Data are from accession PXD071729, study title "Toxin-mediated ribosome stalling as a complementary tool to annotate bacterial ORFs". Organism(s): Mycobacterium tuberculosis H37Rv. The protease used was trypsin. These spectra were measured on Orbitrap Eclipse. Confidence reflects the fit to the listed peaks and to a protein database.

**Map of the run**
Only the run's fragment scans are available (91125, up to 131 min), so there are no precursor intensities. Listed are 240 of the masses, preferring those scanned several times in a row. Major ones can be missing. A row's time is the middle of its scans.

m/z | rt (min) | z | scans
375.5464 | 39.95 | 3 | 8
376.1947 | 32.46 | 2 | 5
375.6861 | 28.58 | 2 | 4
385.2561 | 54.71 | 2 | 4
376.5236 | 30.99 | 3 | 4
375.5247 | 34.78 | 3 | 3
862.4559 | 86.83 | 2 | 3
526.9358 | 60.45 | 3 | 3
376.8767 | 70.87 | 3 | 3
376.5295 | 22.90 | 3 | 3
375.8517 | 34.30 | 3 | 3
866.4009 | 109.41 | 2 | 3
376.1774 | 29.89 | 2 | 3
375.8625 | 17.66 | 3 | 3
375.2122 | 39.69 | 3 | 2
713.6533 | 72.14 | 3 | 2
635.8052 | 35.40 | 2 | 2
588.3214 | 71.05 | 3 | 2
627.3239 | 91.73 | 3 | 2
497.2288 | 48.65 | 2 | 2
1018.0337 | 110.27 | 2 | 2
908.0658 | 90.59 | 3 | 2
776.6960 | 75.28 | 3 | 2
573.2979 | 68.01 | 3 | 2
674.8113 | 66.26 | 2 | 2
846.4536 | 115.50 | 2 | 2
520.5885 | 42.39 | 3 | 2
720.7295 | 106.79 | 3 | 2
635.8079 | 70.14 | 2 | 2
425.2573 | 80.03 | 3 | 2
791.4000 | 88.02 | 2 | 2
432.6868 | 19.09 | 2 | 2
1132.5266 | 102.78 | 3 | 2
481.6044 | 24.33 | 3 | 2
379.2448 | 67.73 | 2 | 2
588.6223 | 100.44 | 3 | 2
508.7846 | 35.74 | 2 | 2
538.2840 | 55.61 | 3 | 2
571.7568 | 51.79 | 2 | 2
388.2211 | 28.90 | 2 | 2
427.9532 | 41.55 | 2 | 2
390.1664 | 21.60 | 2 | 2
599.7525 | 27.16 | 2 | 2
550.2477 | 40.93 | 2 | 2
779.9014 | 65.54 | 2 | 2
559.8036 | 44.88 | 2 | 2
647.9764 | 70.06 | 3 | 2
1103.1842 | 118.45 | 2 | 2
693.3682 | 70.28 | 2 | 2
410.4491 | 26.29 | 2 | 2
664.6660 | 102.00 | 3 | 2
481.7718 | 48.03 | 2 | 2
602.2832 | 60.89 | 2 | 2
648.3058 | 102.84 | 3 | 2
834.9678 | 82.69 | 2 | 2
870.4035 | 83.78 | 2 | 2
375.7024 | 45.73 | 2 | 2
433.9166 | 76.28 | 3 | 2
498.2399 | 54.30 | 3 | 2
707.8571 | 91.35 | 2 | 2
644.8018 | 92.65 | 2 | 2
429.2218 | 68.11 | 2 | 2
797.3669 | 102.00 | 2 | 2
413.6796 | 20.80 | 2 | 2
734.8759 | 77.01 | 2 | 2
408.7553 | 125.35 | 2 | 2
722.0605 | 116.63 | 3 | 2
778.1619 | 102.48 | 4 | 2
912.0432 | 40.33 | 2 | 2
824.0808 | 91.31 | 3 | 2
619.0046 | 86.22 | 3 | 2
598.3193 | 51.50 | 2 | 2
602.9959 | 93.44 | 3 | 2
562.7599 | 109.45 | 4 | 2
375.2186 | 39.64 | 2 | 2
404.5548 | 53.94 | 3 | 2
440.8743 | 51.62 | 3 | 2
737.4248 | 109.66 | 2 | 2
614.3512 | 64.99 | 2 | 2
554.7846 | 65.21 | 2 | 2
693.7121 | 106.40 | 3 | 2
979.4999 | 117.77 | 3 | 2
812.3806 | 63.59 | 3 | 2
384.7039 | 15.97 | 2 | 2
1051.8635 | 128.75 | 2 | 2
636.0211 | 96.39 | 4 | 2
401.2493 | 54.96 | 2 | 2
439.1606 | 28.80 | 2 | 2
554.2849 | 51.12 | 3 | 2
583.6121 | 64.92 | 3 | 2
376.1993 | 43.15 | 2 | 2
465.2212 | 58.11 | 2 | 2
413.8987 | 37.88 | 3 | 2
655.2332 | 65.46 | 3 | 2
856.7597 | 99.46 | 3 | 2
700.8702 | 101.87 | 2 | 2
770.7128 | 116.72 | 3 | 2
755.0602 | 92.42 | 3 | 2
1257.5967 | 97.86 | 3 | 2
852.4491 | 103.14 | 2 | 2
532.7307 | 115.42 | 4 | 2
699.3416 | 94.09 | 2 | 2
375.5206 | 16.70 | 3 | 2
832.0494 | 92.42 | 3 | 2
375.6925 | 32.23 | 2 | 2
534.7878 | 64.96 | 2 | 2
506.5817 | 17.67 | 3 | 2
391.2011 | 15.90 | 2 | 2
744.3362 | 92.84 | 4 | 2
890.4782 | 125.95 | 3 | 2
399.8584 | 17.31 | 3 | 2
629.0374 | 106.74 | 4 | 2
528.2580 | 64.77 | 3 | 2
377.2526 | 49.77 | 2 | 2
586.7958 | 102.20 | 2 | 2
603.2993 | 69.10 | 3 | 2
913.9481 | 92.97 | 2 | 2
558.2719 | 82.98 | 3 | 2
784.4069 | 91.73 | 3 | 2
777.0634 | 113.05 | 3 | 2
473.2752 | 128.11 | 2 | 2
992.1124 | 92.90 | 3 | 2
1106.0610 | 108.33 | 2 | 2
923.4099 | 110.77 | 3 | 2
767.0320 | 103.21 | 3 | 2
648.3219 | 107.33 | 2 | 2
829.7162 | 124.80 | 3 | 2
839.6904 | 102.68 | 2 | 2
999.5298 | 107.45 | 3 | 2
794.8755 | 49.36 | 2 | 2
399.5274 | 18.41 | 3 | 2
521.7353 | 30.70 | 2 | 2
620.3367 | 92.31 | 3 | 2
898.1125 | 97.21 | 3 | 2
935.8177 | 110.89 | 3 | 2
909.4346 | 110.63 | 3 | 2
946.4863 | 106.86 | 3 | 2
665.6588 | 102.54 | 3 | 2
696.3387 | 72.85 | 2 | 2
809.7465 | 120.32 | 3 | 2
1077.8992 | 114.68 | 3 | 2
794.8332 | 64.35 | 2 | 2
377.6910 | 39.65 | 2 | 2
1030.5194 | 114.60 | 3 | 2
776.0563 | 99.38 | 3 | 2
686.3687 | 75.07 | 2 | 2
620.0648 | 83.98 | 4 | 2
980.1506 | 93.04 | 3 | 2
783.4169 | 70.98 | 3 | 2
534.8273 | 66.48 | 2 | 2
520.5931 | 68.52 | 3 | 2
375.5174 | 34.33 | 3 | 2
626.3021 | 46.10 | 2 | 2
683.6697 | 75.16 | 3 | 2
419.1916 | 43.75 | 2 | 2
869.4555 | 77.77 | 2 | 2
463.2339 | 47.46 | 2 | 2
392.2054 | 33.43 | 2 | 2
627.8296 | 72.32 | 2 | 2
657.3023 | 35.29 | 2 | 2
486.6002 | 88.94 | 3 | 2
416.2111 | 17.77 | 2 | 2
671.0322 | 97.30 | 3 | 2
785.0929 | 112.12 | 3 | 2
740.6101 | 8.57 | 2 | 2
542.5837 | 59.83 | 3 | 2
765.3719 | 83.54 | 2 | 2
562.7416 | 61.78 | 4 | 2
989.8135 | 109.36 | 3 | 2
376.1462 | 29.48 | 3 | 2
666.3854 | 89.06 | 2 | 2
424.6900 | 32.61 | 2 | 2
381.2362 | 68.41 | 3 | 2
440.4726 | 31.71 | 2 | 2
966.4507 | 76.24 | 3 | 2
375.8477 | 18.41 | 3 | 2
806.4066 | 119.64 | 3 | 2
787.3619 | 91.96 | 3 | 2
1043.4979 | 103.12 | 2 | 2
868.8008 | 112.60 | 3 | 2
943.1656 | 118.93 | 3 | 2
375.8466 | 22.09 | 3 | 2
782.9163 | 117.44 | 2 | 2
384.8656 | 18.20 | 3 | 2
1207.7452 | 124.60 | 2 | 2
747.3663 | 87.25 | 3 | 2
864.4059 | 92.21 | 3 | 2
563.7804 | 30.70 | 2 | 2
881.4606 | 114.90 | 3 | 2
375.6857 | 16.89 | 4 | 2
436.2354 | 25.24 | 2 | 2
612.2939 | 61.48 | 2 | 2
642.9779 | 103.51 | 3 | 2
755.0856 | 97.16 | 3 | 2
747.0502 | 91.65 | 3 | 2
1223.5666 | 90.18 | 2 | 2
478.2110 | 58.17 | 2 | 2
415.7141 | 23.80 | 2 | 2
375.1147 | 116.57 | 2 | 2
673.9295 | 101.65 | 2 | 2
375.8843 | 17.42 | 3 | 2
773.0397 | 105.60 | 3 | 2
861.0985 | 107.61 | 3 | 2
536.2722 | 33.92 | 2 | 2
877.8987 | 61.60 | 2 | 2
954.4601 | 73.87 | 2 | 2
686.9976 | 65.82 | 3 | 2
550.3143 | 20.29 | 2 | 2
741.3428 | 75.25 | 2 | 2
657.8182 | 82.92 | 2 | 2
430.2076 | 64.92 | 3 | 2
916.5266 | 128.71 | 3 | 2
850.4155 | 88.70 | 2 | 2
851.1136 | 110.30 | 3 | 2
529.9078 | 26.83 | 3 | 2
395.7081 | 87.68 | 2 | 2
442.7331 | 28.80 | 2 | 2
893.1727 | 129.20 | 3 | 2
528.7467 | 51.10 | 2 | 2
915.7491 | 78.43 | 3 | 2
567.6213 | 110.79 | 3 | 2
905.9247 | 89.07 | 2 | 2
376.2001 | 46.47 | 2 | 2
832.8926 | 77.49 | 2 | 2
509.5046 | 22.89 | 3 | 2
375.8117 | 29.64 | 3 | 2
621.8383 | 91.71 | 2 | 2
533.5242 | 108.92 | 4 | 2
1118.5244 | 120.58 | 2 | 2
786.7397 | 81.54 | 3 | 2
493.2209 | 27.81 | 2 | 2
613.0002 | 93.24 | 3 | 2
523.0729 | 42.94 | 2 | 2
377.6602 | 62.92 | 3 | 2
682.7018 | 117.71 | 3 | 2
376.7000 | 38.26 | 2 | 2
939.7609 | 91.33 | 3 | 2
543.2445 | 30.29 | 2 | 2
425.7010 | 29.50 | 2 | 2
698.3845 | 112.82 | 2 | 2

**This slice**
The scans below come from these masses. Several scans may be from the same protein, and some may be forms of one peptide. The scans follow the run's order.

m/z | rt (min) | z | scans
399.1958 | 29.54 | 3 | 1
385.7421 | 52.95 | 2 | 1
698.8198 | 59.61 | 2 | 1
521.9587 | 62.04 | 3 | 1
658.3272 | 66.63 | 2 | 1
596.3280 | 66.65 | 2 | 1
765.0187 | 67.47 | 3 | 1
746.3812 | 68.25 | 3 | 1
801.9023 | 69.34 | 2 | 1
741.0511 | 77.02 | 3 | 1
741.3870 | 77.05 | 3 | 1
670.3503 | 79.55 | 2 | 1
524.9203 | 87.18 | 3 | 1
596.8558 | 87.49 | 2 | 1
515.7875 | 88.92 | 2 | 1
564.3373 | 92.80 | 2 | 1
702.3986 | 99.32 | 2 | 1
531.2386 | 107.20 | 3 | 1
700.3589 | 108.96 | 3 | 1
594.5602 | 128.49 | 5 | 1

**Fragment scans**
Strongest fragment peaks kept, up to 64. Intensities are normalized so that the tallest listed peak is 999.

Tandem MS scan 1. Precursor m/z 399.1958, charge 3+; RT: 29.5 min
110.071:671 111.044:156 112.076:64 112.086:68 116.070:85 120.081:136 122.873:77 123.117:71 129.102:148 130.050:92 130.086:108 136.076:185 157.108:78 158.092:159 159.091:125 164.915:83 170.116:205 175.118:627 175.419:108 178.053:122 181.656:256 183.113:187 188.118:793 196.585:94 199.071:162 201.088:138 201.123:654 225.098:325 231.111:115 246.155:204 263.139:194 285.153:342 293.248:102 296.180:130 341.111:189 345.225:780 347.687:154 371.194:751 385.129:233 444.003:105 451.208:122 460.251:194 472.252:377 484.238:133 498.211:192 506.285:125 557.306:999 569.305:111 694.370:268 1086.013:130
Proposed peptide: VESADHPDGLR, 99%
Protein: Probable CoA-transferase Rv1866 (Rv1866, P95149)
Ion assignments: 175.118 is y1, 345.225 is y3, 460.251 is y4, 557.306 is y5, 694.370 is y6, 347.687 is y6 2+, 484.238 is y9 2+, 157.108 is y1-H2O, 158.092 is y1-NH3, 201.123 is a2, 110.071 is H immonium, 112.086 is R-NH3 immonium

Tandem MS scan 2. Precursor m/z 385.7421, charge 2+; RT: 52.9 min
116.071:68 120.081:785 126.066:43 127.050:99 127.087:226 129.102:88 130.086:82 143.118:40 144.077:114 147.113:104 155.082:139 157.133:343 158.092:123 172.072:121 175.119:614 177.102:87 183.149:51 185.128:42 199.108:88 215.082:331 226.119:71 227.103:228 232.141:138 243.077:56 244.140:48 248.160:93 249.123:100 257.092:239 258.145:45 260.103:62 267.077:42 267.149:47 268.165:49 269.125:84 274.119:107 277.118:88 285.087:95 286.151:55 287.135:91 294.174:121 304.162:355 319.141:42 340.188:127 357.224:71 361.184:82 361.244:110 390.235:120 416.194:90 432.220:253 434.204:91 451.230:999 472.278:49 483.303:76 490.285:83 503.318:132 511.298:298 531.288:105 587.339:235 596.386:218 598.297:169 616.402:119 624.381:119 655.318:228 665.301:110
Proposed peptide: GPLLGSVK, 90%
Protein: Polyketide synthetase MbtC (Polyketide synthase) (mbtC, P71718)
Ion assignments: 147.113 is y1, 390.235 is y4, 503.318 is y5, 616.402 is y6, 155.082 is b2, 268.165 is b3, 129.102 is y1-H2O, 130.086 is y1-NH3, 127.087 is a2
Likely co-fragmented peptide: SRLPGIVAEGR [z=3] - 175.119 is y1, 232.141 is y2, 244.140 is b2, 357.224 is b3, 361.184 is y3, 432.220 is y4, 511.298 is b5, 531.288 is y5, 624.381 is b6

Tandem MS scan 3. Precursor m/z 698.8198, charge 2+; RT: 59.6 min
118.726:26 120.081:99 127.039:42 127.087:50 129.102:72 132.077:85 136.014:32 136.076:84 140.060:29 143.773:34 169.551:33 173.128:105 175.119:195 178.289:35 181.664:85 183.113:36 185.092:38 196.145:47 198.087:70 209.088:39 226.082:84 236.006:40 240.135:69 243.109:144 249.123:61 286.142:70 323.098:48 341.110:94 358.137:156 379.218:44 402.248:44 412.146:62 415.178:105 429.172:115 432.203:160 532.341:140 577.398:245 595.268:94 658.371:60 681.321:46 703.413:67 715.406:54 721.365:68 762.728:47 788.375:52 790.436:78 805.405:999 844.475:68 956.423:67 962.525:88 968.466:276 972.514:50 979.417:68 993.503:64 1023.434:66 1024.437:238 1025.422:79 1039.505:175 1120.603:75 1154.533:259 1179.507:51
Proposed peptide: NQDAYPIYPC[Carbamidomethyl]R, 99%
Protein: Probable CoA-transferase Rv1866 (Rv1866, P95149)
Ion assignments: 175.119 is y1, 432.203 is y3, 595.268 is y4, 805.405 is y6, 968.466 is y7, 1039.505 is y8, 1154.533 is y9, 243.109 is b2, 358.137 is b3, 429.172 is b4, 415.178 is y3-NH3, 788.375 is y6-NH3, 226.082 is b2-NH3, 341.110 is b3-NH3, 412.146 is b4-NH3, 136.076 is Y immonium

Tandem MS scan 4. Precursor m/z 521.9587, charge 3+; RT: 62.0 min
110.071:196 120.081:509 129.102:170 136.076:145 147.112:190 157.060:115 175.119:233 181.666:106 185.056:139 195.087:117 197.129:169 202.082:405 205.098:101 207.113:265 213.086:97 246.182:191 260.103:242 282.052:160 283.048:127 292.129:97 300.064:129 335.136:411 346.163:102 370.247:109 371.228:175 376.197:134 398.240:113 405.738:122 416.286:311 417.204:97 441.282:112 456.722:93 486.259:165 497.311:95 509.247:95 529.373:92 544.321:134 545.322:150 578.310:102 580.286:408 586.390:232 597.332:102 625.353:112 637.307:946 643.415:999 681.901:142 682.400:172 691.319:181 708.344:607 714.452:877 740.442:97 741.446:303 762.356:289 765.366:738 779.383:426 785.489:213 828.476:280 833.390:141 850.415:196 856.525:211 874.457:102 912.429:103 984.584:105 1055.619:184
Proposed peptide: SNIGHAQAAAGGLGLVK, 99%
Protein: Polyketide synthetase MbtC (Polyketide synthase) (mbtC, P71718)
Ion assignments: 147.112 is y1, 246.182 is y2, 416.286 is y4, 529.373 is y5, 586.390 is y6, 643.415 is y7, 714.452 is y8, 785.489 is y9, 856.525 is y10, 984.584 is y11, 1055.619 is y12, 625.353 is y14 2+, 681.901 is y15 2+, 202.082 is b2, 509.247 is b5, 580.286 is b6, 708.344 is b7, 779.383 is b8, 850.415 is b9, 129.102 is y1-H2O, 185.056 is b2-NH3, 691.319 is b7-NH3, 346.163 is b7-NH3 2+, 762.356 is b8-NH3, 833.390 is b9-NH3, 417.204 is b9-NH3 2+, 195.087 is int. GH, 110.071 is H immonium, 682.400 is y15 2+ M+1

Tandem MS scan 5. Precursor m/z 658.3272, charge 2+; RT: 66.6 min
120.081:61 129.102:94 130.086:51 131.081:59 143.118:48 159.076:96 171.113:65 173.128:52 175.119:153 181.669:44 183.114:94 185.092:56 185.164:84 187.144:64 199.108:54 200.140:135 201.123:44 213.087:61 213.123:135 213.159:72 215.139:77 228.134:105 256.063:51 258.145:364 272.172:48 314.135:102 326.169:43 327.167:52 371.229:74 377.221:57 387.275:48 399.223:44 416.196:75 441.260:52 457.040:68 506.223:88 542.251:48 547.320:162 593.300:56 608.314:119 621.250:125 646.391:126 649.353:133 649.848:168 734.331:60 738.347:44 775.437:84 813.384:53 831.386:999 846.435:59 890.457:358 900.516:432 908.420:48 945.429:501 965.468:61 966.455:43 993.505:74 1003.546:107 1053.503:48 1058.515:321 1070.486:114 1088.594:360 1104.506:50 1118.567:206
Proposed peptide: SAVLNPLDESDR, 99%
Protein: Probable CoA-transferase Rv1866 (Rv1866, P95149)
Ion assignments: 175.119 is y1, 506.223 is y4, 621.250 is y5, 734.331 is y6, 831.386 is y7, 416.196 is y7 2+, 945.429 is y8, 1058.515 is y9, 159.076 is b2, 258.145 is b3, 371.229 is b4, 131.081 is a2, 326.169 is int. PLD, 542.251 is int. PLDES

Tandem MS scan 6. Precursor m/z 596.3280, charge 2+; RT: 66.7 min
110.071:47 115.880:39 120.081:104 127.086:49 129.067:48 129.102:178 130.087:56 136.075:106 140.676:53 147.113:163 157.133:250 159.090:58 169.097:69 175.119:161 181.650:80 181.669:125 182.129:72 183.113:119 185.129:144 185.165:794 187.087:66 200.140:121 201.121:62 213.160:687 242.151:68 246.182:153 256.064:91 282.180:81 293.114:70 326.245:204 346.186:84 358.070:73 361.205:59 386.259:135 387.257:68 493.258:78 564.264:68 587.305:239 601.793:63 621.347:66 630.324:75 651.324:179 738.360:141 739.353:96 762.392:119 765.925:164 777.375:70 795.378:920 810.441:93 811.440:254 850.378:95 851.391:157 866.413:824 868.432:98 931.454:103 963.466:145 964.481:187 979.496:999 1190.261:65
Proposed peptide: IVLAGSSAFGNR, 99%
Protein: Probable CoA-transferase Rv1866 (Rv1866, P95149)
Ion assignments: 175.119 is y1, 346.186 is y3, 493.258 is y4, 651.324 is y6, 738.360 is y7, 795.378 is y8, 866.413 is y9, 979.496 is y10, 213.160 is b2, 326.245 is b3, 777.375 is y8-H2O, 185.165 is a2, 129.067 is int. AG, 157.133 is int. LA-CO, 185.129 is int. LA, 242.151 is int. LAG, 120.081 is F immonium

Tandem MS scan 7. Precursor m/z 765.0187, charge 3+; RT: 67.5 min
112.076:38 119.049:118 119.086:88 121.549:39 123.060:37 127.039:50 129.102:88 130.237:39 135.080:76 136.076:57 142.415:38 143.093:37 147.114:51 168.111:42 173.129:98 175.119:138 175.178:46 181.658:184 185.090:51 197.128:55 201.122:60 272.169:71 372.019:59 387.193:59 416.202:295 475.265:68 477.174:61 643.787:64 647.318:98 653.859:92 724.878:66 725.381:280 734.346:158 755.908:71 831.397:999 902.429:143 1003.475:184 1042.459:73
Proposed peptide: ASC[Carbamidomethyl]LNSDGLSDGLTAPSGDAQTR, 90%
Protein: Polyketide synthetase MbtC (Polyketide synthase) (mbtC, P71718)
Ion assignments: 175.119 is y1, 475.265 is y4, 647.318 is y6, 734.346 is y7, 831.397 is y8, 416.202 is y8 2+, 902.429 is y9, 1003.475 is y10, 387.193 is y3-NH3, 173.129 is int. LS-CO, 201.122 is int. LS

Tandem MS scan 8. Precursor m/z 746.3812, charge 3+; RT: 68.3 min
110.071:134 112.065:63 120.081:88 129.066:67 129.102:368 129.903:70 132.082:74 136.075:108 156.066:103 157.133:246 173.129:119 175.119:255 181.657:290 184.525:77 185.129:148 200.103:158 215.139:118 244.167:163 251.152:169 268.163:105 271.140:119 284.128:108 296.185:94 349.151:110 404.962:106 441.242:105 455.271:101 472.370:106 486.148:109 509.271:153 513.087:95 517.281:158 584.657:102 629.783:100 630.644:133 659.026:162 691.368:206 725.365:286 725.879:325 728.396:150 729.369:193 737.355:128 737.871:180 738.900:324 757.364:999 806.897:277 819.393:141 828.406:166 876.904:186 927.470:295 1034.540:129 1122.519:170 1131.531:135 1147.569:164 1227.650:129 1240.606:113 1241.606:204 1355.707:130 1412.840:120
Proposed peptide: AIAQAAVVPADVGM[Oxidation]VEGHGTATR, 90%
Protein: Polyketide synthetase MbtC (Polyketide synthase) (mbtC, P71718)
Ion assignments: 175.119 is y1, 828.406 is y8, 927.470 is y9, 1131.531 is y11, 757.364 is y15 2+, 806.897 is y16 2+, 185.129 is b2, 725.365 is y15-CH4SO 2+, 509.271 is b6-NH3, 157.133 is a2, 271.140 is int. AQA, 284.128 is int. PAD, 110.071 is H immonium

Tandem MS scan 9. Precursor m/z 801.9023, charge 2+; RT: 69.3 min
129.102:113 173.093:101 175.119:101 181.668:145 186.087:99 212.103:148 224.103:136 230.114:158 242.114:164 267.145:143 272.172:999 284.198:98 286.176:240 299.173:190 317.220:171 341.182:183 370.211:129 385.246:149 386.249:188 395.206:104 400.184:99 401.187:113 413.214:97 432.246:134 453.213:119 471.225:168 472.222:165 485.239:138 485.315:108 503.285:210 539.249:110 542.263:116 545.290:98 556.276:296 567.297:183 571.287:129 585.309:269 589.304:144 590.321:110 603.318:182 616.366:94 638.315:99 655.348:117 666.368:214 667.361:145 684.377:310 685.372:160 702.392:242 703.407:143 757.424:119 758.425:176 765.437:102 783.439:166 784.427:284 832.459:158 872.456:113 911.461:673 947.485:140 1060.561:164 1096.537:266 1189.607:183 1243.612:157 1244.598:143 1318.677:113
Proposed peptide: ATSVFGQPELANDPR as its M+1 isotope, 99%
Protein: Probable CoA-transferase Rv1866 (Rv1866, P95149)
Ion assignments: 175.119 is y1, 272.172 is y2, 685.372 is y6, 911.461 is y8, 1096.537 is y10, 1243.612 is y11, 173.093 is b2, 667.361 is y6-H2O, 242.114 is b3-H2O, 341.182 is b4-H2O, 299.173 is int. LAN

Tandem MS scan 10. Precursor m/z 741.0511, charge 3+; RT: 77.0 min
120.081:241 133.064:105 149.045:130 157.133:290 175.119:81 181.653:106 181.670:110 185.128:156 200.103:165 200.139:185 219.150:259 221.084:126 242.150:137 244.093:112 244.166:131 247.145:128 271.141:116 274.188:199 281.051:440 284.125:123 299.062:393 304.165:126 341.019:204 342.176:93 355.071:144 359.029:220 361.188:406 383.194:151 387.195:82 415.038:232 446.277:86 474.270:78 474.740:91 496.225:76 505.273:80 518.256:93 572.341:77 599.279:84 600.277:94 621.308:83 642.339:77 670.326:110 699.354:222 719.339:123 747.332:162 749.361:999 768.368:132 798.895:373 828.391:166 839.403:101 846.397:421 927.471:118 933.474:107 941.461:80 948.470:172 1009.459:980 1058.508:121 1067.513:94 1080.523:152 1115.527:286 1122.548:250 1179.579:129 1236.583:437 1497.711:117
Relative to scan 8, this peptide measures about 15.99 Da lighter. The peaks in common include scan 8's b2, y1, y8 and y9. Shifted by that mass, divided by the ion's charge: scan 8's y11 to 1115.527, y15 2+ to 749.361, y16 2+ to 798.895.
Proposed peptide: AIAQAAVVPADVGMVEGHGTATR, 99%
Protein: Polyketide synthetase MbtC (Polyketide synthase) (mbtC, P71718)
Ion assignments: 175.119 is y1, 505.273 is y5, 642.339 is y6, 699.354 is y7, 828.391 is y8, 927.471 is y9, 1058.508 is y10, 1115.527 is y11, 1497.711 is y15, 749.361 is y15 2+, 798.895 is y16 2+, 185.128 is b2, 157.133 is a2, 242.150 is int. AAV, 271.141 is int. AQA, 284.125 is int. PAD, 342.176 is int. AQAA, 383.194 is int. VPAD

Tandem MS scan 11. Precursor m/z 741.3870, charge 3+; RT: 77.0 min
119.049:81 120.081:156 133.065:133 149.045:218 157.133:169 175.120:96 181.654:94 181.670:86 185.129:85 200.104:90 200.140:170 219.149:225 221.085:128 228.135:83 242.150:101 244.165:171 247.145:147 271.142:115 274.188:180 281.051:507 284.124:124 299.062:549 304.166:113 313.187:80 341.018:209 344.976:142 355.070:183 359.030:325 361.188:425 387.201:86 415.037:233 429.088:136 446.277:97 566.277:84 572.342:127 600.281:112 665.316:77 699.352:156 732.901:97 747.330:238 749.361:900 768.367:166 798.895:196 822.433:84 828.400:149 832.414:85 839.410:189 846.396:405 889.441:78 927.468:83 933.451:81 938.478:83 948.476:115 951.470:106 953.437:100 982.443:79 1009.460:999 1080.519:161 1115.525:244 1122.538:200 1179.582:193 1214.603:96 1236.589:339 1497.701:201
Proposed peptide: AIAQAAVVPADVGMVEGHGTATR as its M+1 isotope, 90%
Protein: Polyketide synthetase MbtC (Polyketide synthase) (mbtC, P71718)
Ion assignments: 175.120 is y1, 699.352 is y7, 828.400 is y8, 927.468 is y9, 1115.525 is y11, 1214.603 is y12, 665.316 is y13 2+, 1497.701 is y15, 749.361 is y15 2+, 798.895 is y16 2+, 185.129 is b2, 839.410 is y17-H2O 2+, 157.133 is a2, 242.150 is int. AAV, 271.142 is int. AQA, 284.124 is int. PAD, 313.187 is int. IAQ

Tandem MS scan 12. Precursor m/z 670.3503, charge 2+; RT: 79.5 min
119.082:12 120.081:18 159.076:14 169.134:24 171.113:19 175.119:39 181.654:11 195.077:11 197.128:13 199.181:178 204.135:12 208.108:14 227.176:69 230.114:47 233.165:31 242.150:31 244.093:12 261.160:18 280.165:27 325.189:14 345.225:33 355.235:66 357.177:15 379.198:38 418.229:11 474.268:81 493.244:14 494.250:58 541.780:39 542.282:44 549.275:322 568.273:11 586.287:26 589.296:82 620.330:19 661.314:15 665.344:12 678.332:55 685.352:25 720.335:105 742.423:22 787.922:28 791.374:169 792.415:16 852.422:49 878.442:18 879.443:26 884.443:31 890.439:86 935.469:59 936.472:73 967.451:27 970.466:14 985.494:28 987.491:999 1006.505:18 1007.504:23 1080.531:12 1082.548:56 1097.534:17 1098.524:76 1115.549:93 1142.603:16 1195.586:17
Proposed peptide: TGVPTGYFVVDGK, 90%
Protein: Probable CoA-transferase Rv1866 (Rv1866, P95149)
Ion assignments: 204.135 is y2, 418.229 is y4, 884.443 is y8, 985.494 is y9, 493.244 is y9 2+, 1082.548 is y10, 541.780 is y10 2+, 159.076 is b2, 120.081 is F immonium, 542.282 is y10 2+ M+1

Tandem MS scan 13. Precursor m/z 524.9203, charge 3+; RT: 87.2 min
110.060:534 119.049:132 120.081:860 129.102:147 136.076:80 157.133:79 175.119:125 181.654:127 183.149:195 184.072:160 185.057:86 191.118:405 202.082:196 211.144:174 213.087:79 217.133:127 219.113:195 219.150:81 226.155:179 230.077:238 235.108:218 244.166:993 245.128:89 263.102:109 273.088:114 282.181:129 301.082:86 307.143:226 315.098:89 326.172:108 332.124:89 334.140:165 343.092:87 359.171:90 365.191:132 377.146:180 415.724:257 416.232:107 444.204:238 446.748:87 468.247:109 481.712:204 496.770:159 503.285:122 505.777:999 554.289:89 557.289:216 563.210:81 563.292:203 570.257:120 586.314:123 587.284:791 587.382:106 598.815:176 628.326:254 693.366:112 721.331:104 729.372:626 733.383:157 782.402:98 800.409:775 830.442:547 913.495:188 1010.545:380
Proposed peptide: NDFADPLATALHC[Carbamidomethyl]K, 99%
Protein: Mycocyclosin synthase (cyp121, P9WPP7)
Ion assignments: 307.143 is y2, 444.204 is y3, 557.289 is y4, 628.326 is y5, 729.372 is y6, 365.191 is y6 2+, 800.409 is y7, 913.495 is y8, 1010.545 is y9, 505.777 is y9 2+, 563.292 is y10 2+, 598.815 is y11 2+, 230.077 is b2, 377.146 is b3, 563.210 is b5, 129.102 is y1-H2O, 782.402 is y7-H2O, 496.770 is y9-H2O 2+, 554.289 is y10-H2O 2+, 202.082 is a2, 183.149 is int. PL-CO, 191.118 is int. FA-CO, 211.144 is int. PL, 213.087 is int. DP, 219.113 is int. FA, 235.108 is int. DF-CO, 263.102 is int. DF, 282.181 is int. PLA, 326.172 is int. DPL, 334.140 is int. DFA, 120.081 is F immonium

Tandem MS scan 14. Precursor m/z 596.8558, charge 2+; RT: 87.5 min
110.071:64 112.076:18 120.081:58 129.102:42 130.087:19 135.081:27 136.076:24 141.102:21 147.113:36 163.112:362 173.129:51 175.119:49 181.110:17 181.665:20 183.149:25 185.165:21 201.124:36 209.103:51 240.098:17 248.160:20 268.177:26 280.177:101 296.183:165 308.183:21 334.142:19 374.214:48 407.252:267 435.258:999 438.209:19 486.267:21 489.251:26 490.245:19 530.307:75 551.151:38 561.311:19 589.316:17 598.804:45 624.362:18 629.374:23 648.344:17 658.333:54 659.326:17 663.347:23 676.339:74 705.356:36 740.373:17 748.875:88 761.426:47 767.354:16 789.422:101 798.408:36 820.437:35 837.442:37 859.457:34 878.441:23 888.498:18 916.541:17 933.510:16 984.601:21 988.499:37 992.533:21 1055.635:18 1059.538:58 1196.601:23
Proposed peptide: HAQIGIEALLK, 90%
Protein: Mycocyclosin synthase (cyp121, P9WPP7)
Ion assignments: 147.113 is y1, 984.601 is y9, 1055.635 is y10, 209.103 is b2, 820.437 is b8, 933.510 is b9, 129.102 is y1-H2O, 130.087 is y1-NH3, 489.251 is b5-H2O, 490.245 is b5-NH3, 181.110 is a2, 110.071 is H immonium

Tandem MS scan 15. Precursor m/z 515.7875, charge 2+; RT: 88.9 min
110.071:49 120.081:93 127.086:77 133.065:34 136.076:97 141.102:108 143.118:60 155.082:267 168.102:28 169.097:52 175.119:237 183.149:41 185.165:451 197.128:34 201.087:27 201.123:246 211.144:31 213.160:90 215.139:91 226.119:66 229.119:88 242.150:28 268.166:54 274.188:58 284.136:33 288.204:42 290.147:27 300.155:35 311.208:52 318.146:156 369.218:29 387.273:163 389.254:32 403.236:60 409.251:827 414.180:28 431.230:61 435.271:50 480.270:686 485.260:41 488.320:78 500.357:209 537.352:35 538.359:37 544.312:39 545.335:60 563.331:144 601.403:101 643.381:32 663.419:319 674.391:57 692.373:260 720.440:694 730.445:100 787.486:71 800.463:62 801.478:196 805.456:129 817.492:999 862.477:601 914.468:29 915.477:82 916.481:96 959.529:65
Proposed peptide: APGLEQFLR, 99%
Protein: Mycocyclosin synthase (cyp121, P9WPP7)
Ion assignments: 175.119 is y1, 288.204 is y2, 435.271 is y3, 563.331 is y4, 692.373 is y5, 805.456 is y6, 403.236 is y6 2+, 862.477 is y7, 959.529 is y8, 480.270 is y8 2+, 169.097 is b2, 226.119 is b3, 141.102 is a2, 268.166 is int. PGL, 300.155 is int. GLE, 120.081 is F immonium
Likely co-fragmented peptide: VLPGYILVR [z=2] - 213.160 is b2, 274.188 is y2, 387.273 is y3, 500.357 is y4, 643.381 is b6, 663.419 is y5, 720.440 is y6, 817.492 is y7

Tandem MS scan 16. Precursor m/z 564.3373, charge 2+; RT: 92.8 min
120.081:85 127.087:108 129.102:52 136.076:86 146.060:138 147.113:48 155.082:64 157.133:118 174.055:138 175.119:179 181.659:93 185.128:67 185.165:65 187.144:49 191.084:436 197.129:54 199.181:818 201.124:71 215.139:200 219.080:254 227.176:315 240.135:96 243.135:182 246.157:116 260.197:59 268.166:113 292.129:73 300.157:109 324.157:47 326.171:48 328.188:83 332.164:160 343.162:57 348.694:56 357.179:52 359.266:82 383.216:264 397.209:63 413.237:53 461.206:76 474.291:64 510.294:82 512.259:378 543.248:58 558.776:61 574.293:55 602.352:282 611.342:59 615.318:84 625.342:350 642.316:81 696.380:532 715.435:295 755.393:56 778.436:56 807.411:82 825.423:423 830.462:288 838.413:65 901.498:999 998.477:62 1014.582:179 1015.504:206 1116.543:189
Proposed peptide: LLADLGADVLK, 99%
Protein: Probable CoA-transferase Rv1866 (Rv1866, P95149)
Ion assignments: 147.113 is y1, 260.197 is y2, 359.266 is y3, 474.291 is y4, 602.352 is y6, 715.435 is y7, 830.462 is y8, 901.498 is y9, 1014.582 is y10, 227.176 is b2, 413.237 is b4, 129.102 is y1-H2O, 199.181 is a2, 300.157 is int. LAD, 328.188 is int. DVL, 343.162 is int. GADV, 357.179 is int. ADLG

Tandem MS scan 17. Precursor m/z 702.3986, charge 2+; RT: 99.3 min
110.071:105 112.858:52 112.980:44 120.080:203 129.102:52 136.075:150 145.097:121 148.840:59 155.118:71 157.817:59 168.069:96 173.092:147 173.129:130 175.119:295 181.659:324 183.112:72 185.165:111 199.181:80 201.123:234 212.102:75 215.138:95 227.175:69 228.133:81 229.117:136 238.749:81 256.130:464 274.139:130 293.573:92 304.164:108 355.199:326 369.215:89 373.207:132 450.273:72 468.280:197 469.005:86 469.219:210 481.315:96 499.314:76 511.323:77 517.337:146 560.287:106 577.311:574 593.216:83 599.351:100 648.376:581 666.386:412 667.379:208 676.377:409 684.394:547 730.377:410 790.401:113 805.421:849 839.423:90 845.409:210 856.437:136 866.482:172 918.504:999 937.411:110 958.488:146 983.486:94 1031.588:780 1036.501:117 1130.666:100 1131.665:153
Proposed peptide: TATVLLEVPFSAR, 99%
Protein: Mycocyclosin synthase (cyp121, P9WPP7)
Ion assignments: 175.119 is y1, 577.311 is y5, 676.377 is y6, 805.421 is y7, 918.504 is y8, 1031.588 is y9, 1130.666 is y10, 173.092 is b2, 274.139 is b3, 373.207 is b4, 560.287 is y5-NH3, 256.130 is b3-H2O, 355.199 is b4-H2O, 468.280 is b5-H2O, 145.097 is a2, 173.129 is int. TV-CO, 183.112 is int. TV-H2O, 199.181 is int. LL-CO, 201.123 is int. TV, 227.175 is int. LL, 229.117 is int. EV, 120.080 is F immonium

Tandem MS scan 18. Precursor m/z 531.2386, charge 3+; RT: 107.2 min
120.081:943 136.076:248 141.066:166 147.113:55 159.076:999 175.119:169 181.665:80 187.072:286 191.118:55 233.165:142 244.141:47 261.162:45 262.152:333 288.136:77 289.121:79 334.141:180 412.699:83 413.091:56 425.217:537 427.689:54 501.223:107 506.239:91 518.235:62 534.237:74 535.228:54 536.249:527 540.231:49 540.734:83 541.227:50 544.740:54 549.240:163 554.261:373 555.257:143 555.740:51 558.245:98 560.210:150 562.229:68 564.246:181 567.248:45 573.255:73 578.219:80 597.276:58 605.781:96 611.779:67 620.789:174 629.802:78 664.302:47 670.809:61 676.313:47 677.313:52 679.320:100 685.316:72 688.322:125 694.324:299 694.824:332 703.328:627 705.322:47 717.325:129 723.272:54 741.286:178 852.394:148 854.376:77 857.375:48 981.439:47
Proposed peptide: not identified

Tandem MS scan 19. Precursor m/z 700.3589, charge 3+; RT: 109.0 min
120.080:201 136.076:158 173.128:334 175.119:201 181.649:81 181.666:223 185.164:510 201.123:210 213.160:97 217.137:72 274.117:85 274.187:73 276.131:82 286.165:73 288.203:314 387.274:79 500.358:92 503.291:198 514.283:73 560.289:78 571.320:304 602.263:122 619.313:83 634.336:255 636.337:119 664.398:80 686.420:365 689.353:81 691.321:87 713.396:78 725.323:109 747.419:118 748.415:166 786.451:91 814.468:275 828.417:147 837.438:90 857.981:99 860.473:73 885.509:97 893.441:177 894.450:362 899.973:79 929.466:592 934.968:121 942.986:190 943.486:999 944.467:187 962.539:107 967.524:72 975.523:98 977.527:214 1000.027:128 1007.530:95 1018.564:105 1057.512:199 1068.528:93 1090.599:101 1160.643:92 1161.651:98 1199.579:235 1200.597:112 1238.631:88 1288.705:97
Proposed peptide: DTANSLLDNLITEGAPADLR, 90%
Protein: Mycocyclosin synthase (cyp121, P9WPP7)
Ion assignments: 175.119 is y1, 288.203 is y2, 571.320 is y5, 286.165 is y5 2+, 828.417 is y8, 929.466 is y9, 1057.512 is b10
Likely co-fragmented peptide: VLSGLDSHQAIDLLMSQLR [z=3] - 213.160 is b2, 503.291 is y4, 634.336 is y5, 747.419 is y6, 975.523 is y8

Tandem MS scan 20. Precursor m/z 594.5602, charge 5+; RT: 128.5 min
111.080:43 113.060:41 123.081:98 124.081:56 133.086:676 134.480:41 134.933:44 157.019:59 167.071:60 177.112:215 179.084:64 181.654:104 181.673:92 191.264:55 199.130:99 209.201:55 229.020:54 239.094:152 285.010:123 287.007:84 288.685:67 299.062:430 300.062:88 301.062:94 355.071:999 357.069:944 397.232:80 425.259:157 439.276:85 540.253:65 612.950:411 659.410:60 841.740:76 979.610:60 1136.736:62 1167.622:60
Proposed peptide: not identified

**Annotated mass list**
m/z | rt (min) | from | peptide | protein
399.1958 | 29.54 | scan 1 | VESADHPDGLR | Rv1866
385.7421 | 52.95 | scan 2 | GPLLGSVK | mbtC
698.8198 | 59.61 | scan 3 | NQDAYPIYPC[Carbamidomethyl]R | Rv1866
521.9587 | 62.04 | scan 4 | SNIGHAQAAAGGLGLVK | mbtC
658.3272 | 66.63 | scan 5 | SAVLNPLDESDR | Rv1866
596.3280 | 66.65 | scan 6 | IVLAGSSAFGNR | Rv1866
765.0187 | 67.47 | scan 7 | ASC[Carbamidomethyl]LNSDGLSDGLTAPSGDAQTR | mbtC
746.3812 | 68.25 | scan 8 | AIAQAAVVPADVGM[Oxidation]VEGHGTATR | mbtC
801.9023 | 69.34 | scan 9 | ATSVFGQPELANDPR as its M+1 isotope | Rv1866
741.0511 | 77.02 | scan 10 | AIAQAAVVPADVGMVEGHGTATR | mbtC
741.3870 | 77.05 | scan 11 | AIAQAAVVPADVGMVEGHGTATR as its M+1 isotope | mbtC
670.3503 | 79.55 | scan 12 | TGVPTGYFVVDGK | Rv1866
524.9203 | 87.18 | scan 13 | NDFADPLATALHC[Carbamidomethyl]K | cyp121
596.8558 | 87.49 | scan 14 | HAQIGIEALLK | cyp121
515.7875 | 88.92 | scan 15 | APGLEQFLR | cyp121
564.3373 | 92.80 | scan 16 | LLADLGADVLK | Rv1866
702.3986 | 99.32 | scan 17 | TATVLLEVPFSAR | cyp121
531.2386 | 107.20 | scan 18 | unlabelled | -
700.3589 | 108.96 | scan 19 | DTANSLLDNLITEGAPADLR | cyp121
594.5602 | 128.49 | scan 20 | unlabelled | -

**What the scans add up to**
- Scans 1, 3, 5, 6, 9, 12 and 16: 7 peptides of Probable CoA-transferase Rv1866 (Rv1866, P95149). These scans cover residues 19-29, 61-72, 226-236, 340-352, 420-430, 501-512 and 646-660 of its 792 residues.
- Scans 2, 4, 7, 8, 10 and 11: 4 peptides of Polyketide synthetase MbtC (Polyketide synthase) (mbtC, P71718). These scans cover residues 267-289, 294-316 and 338-362 of its 444 residues.
- Scans 13, 14, 15, 17 and 19: 5 peptides of Mycocyclosin synthase (cyp121, P9WPP7). These scans cover residues 2-14, 106-148 and 354-364 of its 396 residues.